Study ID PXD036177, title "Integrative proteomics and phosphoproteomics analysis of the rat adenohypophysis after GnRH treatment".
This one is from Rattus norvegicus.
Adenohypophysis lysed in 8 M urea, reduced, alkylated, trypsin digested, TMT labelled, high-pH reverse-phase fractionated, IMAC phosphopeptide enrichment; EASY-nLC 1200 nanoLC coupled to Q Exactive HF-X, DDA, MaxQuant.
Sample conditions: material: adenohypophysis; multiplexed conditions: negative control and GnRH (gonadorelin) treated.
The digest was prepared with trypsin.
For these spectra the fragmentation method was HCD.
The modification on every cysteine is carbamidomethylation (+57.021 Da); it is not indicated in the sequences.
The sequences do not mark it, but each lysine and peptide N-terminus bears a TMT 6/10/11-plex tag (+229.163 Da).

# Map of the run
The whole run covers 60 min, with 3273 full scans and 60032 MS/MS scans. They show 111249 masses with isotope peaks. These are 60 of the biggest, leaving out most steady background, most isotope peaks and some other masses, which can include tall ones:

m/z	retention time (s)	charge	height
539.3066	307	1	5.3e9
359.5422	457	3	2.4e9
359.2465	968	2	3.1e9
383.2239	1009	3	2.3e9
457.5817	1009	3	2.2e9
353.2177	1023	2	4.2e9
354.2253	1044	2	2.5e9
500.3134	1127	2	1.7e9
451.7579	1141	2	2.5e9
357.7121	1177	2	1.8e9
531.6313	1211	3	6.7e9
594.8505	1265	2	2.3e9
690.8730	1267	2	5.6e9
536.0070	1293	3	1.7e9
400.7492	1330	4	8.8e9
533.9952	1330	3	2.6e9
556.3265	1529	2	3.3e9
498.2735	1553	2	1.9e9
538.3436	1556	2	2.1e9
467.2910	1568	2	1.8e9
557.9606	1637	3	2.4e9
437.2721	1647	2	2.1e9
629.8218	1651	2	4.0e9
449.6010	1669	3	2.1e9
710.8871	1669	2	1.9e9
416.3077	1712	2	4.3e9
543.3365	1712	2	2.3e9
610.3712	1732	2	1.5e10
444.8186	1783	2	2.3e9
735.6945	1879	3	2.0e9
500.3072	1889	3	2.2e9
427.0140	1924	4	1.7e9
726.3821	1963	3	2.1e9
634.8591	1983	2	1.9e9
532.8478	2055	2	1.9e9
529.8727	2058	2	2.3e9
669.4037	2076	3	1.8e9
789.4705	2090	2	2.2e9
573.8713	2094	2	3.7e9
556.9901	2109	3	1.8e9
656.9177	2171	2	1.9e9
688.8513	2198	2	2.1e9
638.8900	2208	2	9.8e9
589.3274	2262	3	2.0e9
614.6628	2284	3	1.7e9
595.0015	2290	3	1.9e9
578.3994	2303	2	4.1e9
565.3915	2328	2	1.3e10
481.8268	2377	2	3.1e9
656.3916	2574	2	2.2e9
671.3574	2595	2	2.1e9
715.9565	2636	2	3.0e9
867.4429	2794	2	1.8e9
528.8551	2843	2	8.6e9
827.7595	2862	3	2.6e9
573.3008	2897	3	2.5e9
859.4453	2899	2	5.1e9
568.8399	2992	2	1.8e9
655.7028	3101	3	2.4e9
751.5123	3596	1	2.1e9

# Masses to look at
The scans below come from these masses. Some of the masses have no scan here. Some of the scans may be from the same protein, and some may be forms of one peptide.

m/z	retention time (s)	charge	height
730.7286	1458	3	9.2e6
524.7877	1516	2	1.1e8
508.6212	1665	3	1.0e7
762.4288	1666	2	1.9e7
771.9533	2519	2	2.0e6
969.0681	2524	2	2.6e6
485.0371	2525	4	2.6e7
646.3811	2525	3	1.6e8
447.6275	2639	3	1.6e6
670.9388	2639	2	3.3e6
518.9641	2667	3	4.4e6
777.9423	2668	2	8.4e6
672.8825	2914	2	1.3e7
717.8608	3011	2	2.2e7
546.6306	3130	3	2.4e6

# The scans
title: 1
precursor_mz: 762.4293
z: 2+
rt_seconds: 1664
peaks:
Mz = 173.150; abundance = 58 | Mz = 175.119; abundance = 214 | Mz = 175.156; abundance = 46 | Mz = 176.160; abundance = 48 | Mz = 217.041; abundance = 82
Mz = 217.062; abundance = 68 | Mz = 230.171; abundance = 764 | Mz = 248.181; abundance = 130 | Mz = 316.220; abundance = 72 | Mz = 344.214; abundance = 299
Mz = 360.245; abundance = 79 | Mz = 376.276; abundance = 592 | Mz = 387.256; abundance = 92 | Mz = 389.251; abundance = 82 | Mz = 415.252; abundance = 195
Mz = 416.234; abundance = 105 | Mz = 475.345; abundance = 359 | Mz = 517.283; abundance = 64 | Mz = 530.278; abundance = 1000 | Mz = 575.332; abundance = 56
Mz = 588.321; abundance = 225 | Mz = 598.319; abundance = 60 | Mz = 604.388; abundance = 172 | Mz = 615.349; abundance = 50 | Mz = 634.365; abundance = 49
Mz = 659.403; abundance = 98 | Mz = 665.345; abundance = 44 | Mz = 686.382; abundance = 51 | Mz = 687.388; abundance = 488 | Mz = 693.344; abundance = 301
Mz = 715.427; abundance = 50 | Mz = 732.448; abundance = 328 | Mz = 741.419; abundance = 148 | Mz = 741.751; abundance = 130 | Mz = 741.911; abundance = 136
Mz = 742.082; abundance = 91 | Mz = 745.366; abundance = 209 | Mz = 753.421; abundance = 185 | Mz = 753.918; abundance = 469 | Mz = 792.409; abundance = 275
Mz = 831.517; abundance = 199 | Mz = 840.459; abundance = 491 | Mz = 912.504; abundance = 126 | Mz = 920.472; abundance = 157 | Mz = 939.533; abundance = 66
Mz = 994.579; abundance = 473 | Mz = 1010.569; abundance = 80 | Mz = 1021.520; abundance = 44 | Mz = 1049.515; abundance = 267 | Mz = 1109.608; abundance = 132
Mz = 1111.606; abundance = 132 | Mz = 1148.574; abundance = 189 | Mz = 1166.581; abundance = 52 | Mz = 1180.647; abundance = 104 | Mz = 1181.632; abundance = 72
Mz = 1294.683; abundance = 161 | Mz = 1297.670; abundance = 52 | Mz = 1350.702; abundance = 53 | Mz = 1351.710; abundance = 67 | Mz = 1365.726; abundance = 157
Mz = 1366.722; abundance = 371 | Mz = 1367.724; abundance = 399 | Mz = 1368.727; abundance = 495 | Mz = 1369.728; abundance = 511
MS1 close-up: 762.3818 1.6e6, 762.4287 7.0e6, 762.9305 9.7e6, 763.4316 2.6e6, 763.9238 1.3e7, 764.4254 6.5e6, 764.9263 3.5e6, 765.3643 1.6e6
Matches: {"NADYVQEVK": 0.99}
Source protein: Vesicle amine transport 1-like (Vat1l, M0R3N4)
Labelled peaks:
  376.276 y1
  475.345 y2
  604.388 y3
  732.448 y4
  831.517 y5
  994.579 y6
  1109.608 y7
  1180.647 y8
  344.214 b1
  415.252 b2
  530.278 b3
  693.344 b4
  792.409 b5
  920.472 b6
  1049.515 b7
  1148.574 b8
  715.427 y4-NH3
  316.220 a1
  387.256 a2
  665.345 a4
  1021.520 a7
  753.421 p-H2O^2
  753.918 p-NH3^2
  230.171 whole tag

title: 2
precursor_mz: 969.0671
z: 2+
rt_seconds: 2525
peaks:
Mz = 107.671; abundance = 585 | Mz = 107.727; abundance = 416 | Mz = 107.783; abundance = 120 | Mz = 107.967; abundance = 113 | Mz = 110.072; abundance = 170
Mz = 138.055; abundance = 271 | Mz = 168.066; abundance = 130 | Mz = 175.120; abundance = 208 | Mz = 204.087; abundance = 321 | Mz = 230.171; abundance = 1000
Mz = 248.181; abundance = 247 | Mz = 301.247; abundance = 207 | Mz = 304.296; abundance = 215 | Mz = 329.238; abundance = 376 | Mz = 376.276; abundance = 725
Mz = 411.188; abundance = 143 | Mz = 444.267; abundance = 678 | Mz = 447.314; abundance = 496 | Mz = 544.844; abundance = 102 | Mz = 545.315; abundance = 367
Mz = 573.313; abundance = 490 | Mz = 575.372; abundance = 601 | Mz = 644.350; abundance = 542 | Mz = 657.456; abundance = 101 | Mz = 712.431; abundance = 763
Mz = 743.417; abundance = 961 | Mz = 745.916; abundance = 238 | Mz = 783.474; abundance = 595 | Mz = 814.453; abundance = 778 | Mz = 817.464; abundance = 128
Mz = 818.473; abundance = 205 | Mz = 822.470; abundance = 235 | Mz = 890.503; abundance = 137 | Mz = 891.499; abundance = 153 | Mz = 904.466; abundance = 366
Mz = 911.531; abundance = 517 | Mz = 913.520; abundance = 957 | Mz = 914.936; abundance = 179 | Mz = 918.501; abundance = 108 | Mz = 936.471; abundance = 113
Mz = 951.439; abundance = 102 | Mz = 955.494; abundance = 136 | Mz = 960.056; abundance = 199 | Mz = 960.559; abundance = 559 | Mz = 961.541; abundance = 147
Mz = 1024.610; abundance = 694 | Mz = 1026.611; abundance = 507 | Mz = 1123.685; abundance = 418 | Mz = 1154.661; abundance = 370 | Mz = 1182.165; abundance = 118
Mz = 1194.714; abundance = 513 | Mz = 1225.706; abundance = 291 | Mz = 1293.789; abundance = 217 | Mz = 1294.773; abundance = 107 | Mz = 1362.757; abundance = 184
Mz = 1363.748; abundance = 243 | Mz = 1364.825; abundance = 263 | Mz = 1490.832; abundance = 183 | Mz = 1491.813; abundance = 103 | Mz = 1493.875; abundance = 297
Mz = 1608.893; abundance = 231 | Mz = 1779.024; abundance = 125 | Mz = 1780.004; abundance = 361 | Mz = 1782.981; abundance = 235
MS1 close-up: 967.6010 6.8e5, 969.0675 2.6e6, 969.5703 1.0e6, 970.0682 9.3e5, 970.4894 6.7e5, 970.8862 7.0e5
Matches: {"VDEAVAVLQAHQAK": 0.99}
Source protein: Polyadenylate-binding protein 1 (Pabpc1, Q9EPH8)
Labelled peaks:
  376.276 y1
  447.314 y2
  575.372 y3
  712.431 y4
  783.474 y5
  911.531 y6
  1024.610 y7
  1123.685 y8
  1194.714 y9
  1293.789 y10
  1364.825 y11
  1493.875 y12
  1608.893 y13
  329.238 b1
  444.267 b2
  573.313 b3
  644.350 b4
  743.417 b5
  814.453 b6
  913.520 b7
  1026.611 b8
  1154.661 b9
  1225.706 b10
  1362.757 b11
  1490.832 b12
  745.916 b12^2
  301.247 a1
  545.315 a3
  960.056 p-H2O^2
  960.559 p-NH3^2
  110.072 imm. H
  230.171 whole tag

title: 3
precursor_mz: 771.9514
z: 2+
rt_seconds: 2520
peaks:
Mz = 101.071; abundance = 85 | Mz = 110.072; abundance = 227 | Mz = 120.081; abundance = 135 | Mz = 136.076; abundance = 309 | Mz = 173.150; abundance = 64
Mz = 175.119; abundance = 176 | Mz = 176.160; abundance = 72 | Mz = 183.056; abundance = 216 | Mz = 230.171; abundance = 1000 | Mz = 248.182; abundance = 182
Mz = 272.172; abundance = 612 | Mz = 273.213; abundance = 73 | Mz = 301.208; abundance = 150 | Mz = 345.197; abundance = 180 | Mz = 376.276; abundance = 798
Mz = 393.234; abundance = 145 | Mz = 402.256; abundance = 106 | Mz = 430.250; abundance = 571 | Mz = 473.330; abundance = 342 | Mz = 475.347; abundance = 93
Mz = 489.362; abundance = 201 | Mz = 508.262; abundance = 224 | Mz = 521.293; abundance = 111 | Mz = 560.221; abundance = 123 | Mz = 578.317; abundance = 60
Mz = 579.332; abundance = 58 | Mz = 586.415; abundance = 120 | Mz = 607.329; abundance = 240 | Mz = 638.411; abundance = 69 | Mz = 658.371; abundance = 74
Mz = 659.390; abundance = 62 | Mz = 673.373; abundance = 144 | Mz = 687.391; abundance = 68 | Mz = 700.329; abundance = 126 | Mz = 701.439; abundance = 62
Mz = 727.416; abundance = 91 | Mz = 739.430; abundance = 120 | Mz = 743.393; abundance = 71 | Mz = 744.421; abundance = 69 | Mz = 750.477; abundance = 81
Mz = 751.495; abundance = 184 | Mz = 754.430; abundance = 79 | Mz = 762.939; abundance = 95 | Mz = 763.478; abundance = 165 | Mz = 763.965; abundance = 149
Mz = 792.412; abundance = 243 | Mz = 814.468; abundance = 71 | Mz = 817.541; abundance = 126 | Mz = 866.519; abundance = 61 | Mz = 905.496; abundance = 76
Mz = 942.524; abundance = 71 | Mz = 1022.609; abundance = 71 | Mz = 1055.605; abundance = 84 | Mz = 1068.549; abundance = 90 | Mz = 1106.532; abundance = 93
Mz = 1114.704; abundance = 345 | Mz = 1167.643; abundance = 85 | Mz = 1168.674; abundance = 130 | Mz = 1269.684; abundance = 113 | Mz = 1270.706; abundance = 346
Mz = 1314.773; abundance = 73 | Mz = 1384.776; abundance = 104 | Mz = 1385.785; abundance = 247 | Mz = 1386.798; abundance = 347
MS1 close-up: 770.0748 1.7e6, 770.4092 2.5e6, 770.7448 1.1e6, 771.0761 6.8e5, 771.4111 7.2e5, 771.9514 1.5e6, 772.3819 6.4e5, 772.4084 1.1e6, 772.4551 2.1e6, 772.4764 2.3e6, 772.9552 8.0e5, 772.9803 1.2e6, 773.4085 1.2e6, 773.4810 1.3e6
Matches: {"YQGVN[Deamidated]LYVK": 0.99}
Source protein: Polyadenylate-binding protein 1 (Pabpc1, Q9EPH8)
Labelled peaks:
  376.276 y1
  475.347 y2
  638.411 y3
  751.495 y4
  866.519 y5
  1022.609 y7
  393.234 b1
  521.293 b2
  578.317 b3
  792.412 b5
  905.496 b6
  1068.549 b7
  1167.643 b8
  762.939 p-H2O^2
  101.071 imm. Q
  136.076 imm. Y
  230.171 whole tag

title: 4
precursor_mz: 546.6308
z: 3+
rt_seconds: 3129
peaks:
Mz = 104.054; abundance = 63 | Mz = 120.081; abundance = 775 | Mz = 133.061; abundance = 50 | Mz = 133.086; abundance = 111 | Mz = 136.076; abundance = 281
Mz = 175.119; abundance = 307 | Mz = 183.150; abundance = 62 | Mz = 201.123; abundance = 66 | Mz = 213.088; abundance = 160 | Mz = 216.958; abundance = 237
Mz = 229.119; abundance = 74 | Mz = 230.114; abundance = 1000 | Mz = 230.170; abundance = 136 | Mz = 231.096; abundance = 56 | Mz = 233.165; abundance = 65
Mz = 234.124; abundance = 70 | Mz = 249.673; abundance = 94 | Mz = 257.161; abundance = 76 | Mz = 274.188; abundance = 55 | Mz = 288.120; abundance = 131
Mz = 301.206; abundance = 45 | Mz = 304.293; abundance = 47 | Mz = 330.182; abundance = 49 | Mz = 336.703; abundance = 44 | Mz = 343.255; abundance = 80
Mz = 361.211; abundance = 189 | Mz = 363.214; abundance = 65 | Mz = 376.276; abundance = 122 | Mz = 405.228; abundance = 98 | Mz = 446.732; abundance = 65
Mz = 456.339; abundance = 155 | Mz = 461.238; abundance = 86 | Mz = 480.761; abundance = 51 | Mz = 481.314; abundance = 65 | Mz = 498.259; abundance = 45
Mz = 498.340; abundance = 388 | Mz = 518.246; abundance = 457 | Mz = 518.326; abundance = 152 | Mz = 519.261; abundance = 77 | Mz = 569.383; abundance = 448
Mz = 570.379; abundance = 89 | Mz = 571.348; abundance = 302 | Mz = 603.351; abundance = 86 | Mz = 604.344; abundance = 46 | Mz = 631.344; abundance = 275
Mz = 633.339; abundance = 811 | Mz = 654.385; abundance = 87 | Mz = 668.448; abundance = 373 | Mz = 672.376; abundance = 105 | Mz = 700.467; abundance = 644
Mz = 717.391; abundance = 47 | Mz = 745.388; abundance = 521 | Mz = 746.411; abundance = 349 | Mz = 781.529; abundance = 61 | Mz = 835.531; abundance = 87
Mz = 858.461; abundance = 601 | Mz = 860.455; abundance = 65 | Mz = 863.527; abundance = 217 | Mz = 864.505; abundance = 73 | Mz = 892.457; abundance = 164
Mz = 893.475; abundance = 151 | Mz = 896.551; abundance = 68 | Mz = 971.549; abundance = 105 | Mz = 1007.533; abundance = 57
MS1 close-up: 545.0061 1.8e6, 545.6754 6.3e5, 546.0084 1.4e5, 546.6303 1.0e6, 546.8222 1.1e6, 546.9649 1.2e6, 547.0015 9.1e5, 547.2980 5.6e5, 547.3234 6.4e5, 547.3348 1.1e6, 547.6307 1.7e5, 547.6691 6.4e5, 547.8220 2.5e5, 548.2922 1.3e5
Matches: {"ACGLNFIDLMVR": 0.99}
Source protein: Vesicle amine transport 1-like (Vat1l, M0R3N4)
Labelled peaks:
  175.119 y1
  274.188 y2
  405.228 y3
  633.339 y5
  1007.533 y8
  301.206 b1
  461.238 b2
  631.344 b4
  745.388 b5
  892.457 b6
  257.161 y2-NH3
  603.351 a4
  717.391 a5
  104.054 imm. M
  120.081 imm. F
  230.170 whole tag
Probable co-eluting peptide: MPITADLVAPILR/3 at m/z 547.00, with y4 498.340, b3 571.348, y6 668.448, y7 781.529, b6 858.461, y8 896.551, b7 971.549

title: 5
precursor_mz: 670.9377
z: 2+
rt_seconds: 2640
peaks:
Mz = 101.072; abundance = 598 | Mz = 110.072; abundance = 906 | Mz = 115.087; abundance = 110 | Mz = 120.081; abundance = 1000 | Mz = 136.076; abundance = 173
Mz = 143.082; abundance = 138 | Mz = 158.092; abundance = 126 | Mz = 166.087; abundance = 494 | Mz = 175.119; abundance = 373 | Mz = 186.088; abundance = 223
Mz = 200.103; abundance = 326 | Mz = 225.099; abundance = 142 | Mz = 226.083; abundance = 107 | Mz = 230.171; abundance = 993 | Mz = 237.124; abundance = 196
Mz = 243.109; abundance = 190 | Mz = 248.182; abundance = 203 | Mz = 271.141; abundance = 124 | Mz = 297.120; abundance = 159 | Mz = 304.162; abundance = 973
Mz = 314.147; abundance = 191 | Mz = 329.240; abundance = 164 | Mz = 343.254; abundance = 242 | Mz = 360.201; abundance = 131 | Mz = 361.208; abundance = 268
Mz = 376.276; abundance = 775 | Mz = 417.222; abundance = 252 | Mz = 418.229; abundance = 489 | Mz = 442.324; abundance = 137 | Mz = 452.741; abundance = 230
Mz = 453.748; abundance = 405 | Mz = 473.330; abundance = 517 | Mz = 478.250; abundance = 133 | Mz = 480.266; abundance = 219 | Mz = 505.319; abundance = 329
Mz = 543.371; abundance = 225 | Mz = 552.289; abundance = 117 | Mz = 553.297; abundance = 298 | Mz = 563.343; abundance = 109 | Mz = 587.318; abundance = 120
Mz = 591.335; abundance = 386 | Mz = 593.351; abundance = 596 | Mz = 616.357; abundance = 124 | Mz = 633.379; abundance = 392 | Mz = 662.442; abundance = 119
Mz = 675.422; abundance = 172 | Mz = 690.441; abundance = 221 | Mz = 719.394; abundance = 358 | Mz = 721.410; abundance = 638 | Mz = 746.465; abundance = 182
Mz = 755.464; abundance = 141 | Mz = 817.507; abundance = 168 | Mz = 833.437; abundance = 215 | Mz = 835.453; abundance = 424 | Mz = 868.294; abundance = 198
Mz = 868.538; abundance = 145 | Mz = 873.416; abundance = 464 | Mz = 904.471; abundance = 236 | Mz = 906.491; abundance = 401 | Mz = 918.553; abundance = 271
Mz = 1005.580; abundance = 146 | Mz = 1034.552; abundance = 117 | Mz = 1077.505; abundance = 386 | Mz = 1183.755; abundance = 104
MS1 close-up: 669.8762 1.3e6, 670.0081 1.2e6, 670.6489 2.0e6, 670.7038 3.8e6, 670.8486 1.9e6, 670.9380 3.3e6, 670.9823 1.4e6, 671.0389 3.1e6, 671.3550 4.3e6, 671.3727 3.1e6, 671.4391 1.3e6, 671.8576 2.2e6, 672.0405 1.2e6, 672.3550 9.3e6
Matches: {"LAGGLNLPK": 0.90}
Source protein: Serine-protein kinase ATM (Atm, A0ABK0LQX5)
Labelled peaks:
  376.276 y1
  473.330 y2
  343.254 b1
  755.464 b6
  868.538 b7
  230.171 whole tag

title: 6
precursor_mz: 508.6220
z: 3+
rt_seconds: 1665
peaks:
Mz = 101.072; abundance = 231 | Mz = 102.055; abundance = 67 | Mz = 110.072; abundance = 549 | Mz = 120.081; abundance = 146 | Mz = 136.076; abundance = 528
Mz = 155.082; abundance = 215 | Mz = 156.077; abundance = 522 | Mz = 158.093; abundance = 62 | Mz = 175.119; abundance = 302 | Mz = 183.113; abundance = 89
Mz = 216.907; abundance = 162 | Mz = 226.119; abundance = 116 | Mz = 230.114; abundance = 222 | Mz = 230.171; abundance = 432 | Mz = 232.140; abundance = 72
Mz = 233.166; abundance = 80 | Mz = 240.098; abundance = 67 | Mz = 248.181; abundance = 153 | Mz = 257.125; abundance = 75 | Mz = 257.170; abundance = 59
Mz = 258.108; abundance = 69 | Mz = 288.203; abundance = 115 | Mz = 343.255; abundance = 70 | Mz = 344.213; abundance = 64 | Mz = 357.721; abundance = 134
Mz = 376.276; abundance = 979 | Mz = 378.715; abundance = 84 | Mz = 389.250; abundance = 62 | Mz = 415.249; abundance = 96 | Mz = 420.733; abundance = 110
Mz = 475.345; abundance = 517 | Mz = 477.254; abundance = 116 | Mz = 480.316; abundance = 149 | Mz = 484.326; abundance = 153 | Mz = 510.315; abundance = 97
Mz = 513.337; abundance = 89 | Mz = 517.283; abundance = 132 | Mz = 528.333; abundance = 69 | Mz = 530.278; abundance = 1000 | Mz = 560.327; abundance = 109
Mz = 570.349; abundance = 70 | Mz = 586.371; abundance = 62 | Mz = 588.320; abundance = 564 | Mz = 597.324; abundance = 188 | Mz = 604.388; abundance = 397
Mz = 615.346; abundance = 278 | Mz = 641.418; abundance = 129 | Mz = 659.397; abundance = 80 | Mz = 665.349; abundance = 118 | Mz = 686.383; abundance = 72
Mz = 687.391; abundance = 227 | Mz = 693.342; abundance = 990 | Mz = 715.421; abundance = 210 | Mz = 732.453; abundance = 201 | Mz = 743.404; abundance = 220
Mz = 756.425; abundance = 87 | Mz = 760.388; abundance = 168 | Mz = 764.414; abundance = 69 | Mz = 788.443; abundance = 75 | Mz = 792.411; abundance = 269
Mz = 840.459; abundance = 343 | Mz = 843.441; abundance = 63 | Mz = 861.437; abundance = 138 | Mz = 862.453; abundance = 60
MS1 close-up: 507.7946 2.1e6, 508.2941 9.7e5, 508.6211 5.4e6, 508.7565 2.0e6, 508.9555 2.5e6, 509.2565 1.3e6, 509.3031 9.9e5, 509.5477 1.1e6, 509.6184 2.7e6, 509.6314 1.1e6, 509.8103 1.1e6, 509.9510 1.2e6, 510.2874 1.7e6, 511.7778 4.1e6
Same neutral mass as scan 1, in a different charge state and at about the same time. The peaks in common include scan 1's b2, b3, b4, b5, y1, y2, y3 and y4.
Matches: {"NADYVQEVK": 0.99}
Source protein: Vesicle amine transport 1-like (Vat1l, M0R3N4)
Labelled peaks:
  376.276 y1
  475.345 y2
  604.388 y3
  732.453 y4
  344.213 b1
  415.249 b2
  530.278 b3
  693.342 b4
  792.411 b5
  715.421 y4-NH3
  357.721 y4-H2O^2
  665.349 a4
  764.414 a5
  230.114 int QE-CO
  240.098 int QE-H2O
  258.108 int QE
  101.072 imm. Q
  102.055 imm. E
  136.076 imm. Y
  230.171 whole tag

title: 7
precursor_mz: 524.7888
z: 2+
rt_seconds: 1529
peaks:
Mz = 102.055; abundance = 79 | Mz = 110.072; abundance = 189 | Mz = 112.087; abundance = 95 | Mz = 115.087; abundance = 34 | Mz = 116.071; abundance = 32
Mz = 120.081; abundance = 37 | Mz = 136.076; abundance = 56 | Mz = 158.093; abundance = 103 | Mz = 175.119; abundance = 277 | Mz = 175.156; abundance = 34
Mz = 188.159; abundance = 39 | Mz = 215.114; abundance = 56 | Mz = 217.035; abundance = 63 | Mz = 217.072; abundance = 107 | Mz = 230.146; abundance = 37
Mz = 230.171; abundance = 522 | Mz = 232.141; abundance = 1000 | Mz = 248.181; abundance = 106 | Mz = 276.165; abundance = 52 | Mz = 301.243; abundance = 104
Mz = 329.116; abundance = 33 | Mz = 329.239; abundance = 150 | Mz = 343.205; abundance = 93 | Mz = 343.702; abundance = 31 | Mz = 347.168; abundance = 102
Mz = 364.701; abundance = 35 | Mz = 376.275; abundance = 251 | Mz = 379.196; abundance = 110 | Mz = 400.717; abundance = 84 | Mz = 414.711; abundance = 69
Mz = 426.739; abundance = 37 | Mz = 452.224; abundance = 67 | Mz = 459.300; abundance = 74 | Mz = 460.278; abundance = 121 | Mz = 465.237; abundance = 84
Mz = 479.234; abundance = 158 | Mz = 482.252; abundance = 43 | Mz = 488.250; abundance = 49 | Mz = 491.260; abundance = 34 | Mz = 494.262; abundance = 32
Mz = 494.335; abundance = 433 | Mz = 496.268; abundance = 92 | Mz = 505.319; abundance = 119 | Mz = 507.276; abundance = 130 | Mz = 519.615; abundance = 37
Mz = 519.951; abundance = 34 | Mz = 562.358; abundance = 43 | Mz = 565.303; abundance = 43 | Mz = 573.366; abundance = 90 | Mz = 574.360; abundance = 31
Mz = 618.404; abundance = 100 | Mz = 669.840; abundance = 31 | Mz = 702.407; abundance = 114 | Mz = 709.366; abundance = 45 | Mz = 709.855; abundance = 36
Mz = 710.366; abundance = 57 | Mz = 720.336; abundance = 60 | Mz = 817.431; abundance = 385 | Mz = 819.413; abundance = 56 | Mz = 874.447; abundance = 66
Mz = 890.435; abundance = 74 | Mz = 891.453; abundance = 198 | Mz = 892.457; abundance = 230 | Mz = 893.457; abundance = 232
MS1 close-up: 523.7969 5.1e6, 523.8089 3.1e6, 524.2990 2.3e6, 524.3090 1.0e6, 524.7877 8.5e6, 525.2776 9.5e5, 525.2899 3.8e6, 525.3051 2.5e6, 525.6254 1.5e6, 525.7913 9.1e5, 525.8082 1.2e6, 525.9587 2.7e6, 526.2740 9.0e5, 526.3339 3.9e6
Matches: {"VMLEDGR": 0.99}
Source protein: a variant or close relative of Polyadenylate-binding protein 1 (Pabpc1, Q9EPH8)
Labelled peaks:
  175.119 y1
  232.141 y2
  347.168 y3
  720.336 y6
  329.239 b1
  460.278 b2
  573.366 b3
  702.407 b4
  817.431 b5
  874.447 b6
  158.093 y1-NH3
  215.114 y2-NH3
  301.243 a1
  102.055 imm. E
  112.087 imm. R-NH3
  230.171 whole tag

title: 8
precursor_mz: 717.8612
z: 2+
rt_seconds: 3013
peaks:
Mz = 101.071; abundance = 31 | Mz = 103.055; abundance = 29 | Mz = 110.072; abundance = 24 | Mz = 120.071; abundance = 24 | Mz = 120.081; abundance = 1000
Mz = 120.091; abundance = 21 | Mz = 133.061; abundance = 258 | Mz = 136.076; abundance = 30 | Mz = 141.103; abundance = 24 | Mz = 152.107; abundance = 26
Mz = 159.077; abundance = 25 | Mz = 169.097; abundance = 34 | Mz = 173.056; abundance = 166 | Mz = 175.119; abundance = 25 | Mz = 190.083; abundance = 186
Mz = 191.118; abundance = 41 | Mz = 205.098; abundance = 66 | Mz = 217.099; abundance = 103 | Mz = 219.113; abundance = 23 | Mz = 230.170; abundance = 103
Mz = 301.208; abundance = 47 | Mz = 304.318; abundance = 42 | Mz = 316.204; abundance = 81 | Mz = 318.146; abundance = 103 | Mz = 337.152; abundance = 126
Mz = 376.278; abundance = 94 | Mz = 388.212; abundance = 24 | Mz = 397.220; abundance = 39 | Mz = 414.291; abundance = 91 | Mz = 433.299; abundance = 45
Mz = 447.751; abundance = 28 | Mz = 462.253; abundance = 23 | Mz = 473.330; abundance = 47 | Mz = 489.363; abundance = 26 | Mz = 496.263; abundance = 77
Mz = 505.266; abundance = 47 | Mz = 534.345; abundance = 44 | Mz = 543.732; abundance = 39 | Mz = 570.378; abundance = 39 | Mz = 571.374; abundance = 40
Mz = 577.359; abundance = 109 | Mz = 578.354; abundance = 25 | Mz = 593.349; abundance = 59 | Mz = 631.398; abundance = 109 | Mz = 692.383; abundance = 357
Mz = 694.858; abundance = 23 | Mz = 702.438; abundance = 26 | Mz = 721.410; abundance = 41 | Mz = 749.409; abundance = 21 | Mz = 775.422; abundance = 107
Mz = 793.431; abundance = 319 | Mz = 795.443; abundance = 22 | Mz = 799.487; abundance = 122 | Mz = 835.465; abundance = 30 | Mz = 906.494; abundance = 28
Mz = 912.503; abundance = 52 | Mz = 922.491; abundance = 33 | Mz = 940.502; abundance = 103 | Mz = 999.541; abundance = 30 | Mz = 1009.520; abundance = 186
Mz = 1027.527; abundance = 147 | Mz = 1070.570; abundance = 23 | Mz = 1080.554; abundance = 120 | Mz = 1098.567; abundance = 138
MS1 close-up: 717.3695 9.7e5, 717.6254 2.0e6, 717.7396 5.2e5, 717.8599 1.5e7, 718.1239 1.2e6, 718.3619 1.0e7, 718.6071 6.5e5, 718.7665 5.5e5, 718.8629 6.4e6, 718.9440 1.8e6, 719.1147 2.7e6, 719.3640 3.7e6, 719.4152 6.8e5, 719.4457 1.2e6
Matches: {"ALYDTFSAFGN": 0.99}
Source protein: Polyadenylate-binding protein 1 (Pabpc1, Q9EPH8)
Labelled peaks:
  133.061 y1
  190.083 y2
  337.152 y3
  301.208 b1
  414.291 b2
  577.359 b3
  692.383 b4
  793.431 b5
  940.502 b6
  1027.527 b7
  1098.567 b8
  173.056 y2-NH3
  775.422 b5-H2O
  922.491 b6-H2O
  1009.520 b7-H2O
  1080.554 b8-H2O
  912.503 a6
  999.541 a7
  1070.570 a8
  159.077 int SA
  191.118 int AF-CO
  205.098 int FG
  219.113 int AF
  120.081 imm. F
  136.076 imm. Y
  230.170 whole tag

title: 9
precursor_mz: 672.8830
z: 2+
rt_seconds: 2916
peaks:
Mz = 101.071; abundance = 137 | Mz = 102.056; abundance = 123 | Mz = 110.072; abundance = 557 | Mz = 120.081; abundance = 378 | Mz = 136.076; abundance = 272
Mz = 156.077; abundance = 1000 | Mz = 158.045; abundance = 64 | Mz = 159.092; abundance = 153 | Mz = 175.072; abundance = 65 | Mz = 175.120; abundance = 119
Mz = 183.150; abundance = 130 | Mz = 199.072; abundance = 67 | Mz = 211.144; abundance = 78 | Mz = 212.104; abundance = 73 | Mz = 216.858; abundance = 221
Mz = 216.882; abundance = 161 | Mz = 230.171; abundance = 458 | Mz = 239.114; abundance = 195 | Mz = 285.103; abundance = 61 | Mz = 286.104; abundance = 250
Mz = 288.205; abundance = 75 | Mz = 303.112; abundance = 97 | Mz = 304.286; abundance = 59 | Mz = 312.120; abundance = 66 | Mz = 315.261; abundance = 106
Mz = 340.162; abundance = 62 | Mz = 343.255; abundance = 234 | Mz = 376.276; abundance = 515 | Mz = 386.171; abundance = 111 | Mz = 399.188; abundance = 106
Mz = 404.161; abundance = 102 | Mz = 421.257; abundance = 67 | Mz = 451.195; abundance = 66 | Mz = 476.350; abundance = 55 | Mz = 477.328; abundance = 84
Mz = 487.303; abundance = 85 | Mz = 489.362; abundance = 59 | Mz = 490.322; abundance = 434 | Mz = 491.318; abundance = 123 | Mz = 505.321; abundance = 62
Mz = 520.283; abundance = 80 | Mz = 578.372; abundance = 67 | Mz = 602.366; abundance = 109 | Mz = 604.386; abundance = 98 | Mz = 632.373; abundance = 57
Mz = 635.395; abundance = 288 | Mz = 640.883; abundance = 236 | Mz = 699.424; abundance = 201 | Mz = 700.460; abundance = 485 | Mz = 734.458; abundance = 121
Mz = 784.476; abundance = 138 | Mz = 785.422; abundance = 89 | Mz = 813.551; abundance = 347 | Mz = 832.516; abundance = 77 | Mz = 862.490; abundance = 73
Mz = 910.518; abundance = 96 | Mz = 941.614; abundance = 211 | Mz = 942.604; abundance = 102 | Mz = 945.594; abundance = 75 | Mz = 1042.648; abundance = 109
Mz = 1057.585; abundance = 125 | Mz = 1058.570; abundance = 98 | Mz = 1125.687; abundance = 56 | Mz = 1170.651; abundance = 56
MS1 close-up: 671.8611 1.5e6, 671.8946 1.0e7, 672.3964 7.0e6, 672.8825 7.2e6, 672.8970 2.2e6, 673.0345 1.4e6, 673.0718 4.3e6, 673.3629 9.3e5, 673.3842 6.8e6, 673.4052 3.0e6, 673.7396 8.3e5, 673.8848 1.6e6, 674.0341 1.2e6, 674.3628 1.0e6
Matches: {"LFPLIQTM[Oxidation]H": 0.99}
Source protein: a variant or close relative of Polyadenylate-binding protein 1 (Pabpc1, Q9EPH8)
Labelled peaks:
  156.077 y1
  303.112 y2
  404.161 y3
  343.255 b1
  490.322 b2
  700.460 b4
  813.551 b5
  941.614 b6
  1042.648 b7
  239.114 y2-CH4SO
  285.103 y2-H2O
  340.162 y3-CH4SO
  1125.687 b8-CH4SO
  315.261 a1
  640.883 p-CH4SO^2
  101.071 imm. Q
  110.072 imm. H
  120.081 imm. F
  230.171 whole tag

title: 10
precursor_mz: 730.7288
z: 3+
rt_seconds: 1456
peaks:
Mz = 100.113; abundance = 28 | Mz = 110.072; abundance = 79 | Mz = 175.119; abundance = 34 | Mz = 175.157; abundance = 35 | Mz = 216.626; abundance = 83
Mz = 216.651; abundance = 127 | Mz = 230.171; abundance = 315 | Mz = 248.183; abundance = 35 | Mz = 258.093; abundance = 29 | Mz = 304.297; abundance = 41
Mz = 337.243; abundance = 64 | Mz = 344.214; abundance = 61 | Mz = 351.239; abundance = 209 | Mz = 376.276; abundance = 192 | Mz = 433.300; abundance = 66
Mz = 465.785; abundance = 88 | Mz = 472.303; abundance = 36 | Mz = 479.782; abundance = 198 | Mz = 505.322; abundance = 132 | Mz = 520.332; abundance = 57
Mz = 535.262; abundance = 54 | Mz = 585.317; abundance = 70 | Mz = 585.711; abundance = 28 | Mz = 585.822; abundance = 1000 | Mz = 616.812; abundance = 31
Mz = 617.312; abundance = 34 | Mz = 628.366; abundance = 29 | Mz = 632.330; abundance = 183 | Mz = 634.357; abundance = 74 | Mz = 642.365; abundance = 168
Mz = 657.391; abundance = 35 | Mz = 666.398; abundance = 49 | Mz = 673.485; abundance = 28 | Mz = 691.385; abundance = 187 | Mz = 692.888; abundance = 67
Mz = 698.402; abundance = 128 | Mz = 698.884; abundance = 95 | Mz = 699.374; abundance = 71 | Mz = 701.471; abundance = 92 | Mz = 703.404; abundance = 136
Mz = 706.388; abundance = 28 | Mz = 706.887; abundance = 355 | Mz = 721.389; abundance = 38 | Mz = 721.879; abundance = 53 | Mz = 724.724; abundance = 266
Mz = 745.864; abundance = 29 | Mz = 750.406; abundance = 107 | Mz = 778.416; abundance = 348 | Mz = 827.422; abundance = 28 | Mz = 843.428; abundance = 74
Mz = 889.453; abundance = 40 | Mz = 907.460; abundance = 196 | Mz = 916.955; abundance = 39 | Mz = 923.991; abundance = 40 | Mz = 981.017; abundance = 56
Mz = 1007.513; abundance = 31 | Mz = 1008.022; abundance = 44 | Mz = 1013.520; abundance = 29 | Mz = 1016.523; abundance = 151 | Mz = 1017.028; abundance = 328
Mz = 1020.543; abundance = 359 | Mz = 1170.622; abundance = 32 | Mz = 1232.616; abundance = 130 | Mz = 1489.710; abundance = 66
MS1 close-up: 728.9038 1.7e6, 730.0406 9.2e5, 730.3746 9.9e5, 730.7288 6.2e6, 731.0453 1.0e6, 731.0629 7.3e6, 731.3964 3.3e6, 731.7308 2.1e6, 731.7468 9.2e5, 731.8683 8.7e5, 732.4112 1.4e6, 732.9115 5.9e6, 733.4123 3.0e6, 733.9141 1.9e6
Matches: {"NKPCPDLESGEEK": 0.99}
Source protein: N-acetylneuraminate (7)9-O-acetyltransferase (Casd1, M0R6Q0)
Labelled peaks:
  376.276 y1
  505.322 y2
  634.357 y3
  691.385 y4
  778.416 y5
  907.460 y6
  1020.543 y7
  1232.616 y9
  616.812 y9^2
  1489.710 y11
  923.991 y12^2
  344.214 b1
  701.471 b2
  351.239 b2^2
  479.782 b4^2
  1170.622 b6
  585.822 b6^2
  642.365 b7^2
  706.887 b8^2
  750.406 b9^2
  843.428 b11^2
  889.453 y6-H2O
  673.485 a2
  724.724 p-H2O^3
  258.093 int PC
  230.171 whole tag
  617.312 y9^2 13C

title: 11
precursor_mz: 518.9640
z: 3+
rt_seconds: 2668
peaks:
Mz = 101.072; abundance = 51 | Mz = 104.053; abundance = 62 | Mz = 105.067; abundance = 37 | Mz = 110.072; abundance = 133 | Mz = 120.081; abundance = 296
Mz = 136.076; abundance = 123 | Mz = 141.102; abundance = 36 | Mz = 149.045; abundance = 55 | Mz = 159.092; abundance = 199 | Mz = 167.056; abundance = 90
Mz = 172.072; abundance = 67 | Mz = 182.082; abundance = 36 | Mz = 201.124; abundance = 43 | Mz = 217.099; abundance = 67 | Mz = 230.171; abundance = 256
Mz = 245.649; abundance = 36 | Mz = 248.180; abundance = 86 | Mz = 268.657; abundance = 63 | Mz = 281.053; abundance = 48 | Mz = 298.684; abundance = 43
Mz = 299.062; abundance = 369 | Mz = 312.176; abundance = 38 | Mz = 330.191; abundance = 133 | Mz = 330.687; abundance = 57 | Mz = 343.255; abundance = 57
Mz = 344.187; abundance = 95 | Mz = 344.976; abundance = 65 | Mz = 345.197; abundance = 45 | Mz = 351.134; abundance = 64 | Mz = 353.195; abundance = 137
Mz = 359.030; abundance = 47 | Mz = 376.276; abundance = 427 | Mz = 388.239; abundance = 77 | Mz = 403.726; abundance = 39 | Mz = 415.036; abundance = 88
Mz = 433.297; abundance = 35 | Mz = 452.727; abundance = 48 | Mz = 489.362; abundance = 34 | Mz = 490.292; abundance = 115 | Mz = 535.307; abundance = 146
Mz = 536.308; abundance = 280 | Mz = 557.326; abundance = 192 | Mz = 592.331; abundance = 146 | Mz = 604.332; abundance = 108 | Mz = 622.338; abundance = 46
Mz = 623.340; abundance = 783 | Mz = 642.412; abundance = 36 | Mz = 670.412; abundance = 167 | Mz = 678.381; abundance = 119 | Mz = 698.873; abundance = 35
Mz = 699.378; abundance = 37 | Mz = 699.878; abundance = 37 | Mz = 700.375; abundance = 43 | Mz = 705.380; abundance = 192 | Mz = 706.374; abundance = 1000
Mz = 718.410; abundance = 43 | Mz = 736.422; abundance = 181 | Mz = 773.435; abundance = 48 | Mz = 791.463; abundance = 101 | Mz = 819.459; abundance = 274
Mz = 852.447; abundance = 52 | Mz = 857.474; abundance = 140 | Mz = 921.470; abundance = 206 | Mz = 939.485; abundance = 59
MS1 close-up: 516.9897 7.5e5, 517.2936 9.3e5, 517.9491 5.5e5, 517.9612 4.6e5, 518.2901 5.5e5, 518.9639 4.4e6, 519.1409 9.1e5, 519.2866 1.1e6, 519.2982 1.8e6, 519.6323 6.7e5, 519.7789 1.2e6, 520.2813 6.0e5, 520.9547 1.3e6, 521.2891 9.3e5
Matches: {"SAFGNILSCK": 0.99}
Source protein: Polyadenylate-binding protein 1 (Pabpc1, Q9EPH8)
Labelled peaks:
  376.276 y1
  536.308 y2
  268.657 y2^2
  623.340 y3
  312.176 y3^2
  736.422 y4
  388.239 b2
  535.307 b3
  592.331 b4
  706.374 b5
  819.459 b6
  718.410 y4-H2O
  678.381 a5
  791.463 a6
  172.072 int GN
  201.124 int LS
  120.081 imm. F
  230.171 whole tag

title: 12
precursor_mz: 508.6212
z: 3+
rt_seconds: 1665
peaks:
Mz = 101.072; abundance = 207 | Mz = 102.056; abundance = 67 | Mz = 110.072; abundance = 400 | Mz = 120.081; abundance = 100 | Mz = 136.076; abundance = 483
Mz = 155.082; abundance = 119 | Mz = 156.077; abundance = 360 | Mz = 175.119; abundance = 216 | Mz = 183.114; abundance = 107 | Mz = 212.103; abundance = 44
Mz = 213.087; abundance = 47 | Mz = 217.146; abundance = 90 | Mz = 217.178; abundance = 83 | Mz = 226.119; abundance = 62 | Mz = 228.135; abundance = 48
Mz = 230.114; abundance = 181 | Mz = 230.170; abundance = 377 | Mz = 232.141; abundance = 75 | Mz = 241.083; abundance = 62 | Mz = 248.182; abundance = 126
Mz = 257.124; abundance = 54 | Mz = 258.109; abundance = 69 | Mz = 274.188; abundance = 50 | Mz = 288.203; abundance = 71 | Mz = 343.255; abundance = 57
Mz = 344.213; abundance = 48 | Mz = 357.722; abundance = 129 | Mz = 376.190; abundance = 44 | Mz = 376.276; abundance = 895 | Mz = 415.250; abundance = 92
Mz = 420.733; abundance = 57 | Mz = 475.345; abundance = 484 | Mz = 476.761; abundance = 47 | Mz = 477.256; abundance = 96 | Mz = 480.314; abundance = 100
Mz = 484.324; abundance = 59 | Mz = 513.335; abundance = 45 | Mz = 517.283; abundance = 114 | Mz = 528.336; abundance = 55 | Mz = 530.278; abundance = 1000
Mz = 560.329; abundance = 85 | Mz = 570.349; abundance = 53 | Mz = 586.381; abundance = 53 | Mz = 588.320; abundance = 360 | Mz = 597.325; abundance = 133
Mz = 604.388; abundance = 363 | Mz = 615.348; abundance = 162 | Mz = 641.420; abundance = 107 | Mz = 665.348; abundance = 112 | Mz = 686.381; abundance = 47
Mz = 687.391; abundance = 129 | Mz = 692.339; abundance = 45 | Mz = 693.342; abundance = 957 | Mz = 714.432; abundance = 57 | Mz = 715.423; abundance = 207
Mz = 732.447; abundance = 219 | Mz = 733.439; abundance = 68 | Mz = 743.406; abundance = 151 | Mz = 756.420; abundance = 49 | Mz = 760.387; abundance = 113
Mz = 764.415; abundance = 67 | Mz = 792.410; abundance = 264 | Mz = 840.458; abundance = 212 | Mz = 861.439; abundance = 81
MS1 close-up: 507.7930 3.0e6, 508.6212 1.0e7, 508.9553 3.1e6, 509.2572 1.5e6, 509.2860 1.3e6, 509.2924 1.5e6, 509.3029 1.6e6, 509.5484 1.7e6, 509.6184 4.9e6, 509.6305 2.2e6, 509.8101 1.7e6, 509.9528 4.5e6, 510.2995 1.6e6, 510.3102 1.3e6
Same neutral mass as scan 1, in a different charge state and at about the same time. Shared peaks include scan 1's b2, b3, b4, b5, y1, y2, y3 and y4.
Matches: {"NADYVQEVK": 0.99}
Source protein: Vesicle amine transport 1-like (Vat1l, M0R3N4)
Labelled peaks:
  376.276 y1
  475.345 y2
  604.388 y3
  732.447 y4
  344.213 b1
  415.250 b2
  530.278 b3
  693.342 b4
  792.410 b5
  586.381 y3-H2O
  714.432 y4-H2O
  715.423 y4-NH3
  357.722 y4-H2O^2
  665.348 a4
  764.415 a5
  228.135 int VQ
  230.114 int QE-CO
  258.109 int QE
  101.072 imm. Q
  102.056 imm. E
  136.076 imm. Y
  230.170 whole tag

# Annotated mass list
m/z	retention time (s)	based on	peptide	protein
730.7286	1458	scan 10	NKPCPDLESGEEK	Casd1
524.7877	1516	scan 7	VMLEDGR	a variant or close relative of Pabpc1
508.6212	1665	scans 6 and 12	NADYVQEVK	Vat1l
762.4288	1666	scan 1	NADYVQEVK	Vat1l
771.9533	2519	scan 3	YQGVN[Deamidated]LYVK	Pabpc1
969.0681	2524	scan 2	VDEAVAVLQAHQAK	Pabpc1
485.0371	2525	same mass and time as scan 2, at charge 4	VDEAVAVLQAHQAK	Pabpc1
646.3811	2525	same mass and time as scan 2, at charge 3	VDEAVAVLQAHQAK	Pabpc1
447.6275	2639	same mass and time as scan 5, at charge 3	LAGGLNLPK	Atm
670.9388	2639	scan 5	LAGGLNLPK	Atm
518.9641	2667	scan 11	SAFGNILSCK	Pabpc1
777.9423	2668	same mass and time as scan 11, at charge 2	SAFGNILSCK	Pabpc1
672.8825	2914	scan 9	LFPLIQTM[Oxidation]H	a variant or close relative of Pabpc1
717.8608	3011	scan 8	ALYDTFSAFGN	Pabpc1
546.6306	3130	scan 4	ACGLNFIDLMVR	Vat1l

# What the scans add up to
- Scans 1, 4, 6 and 12: 2 peptides of Vesicle amine transport 1-like (Vat1l, M0R3N4). These scans cover residues 75-86 and 230-238 of its 417 residues.
- Scans 2, 3, 7, 8, 9 and 11: 6 peptides of Polyadenylate-binding protein 1 (Pabpc1, Q9EPH8) or of its close relatives.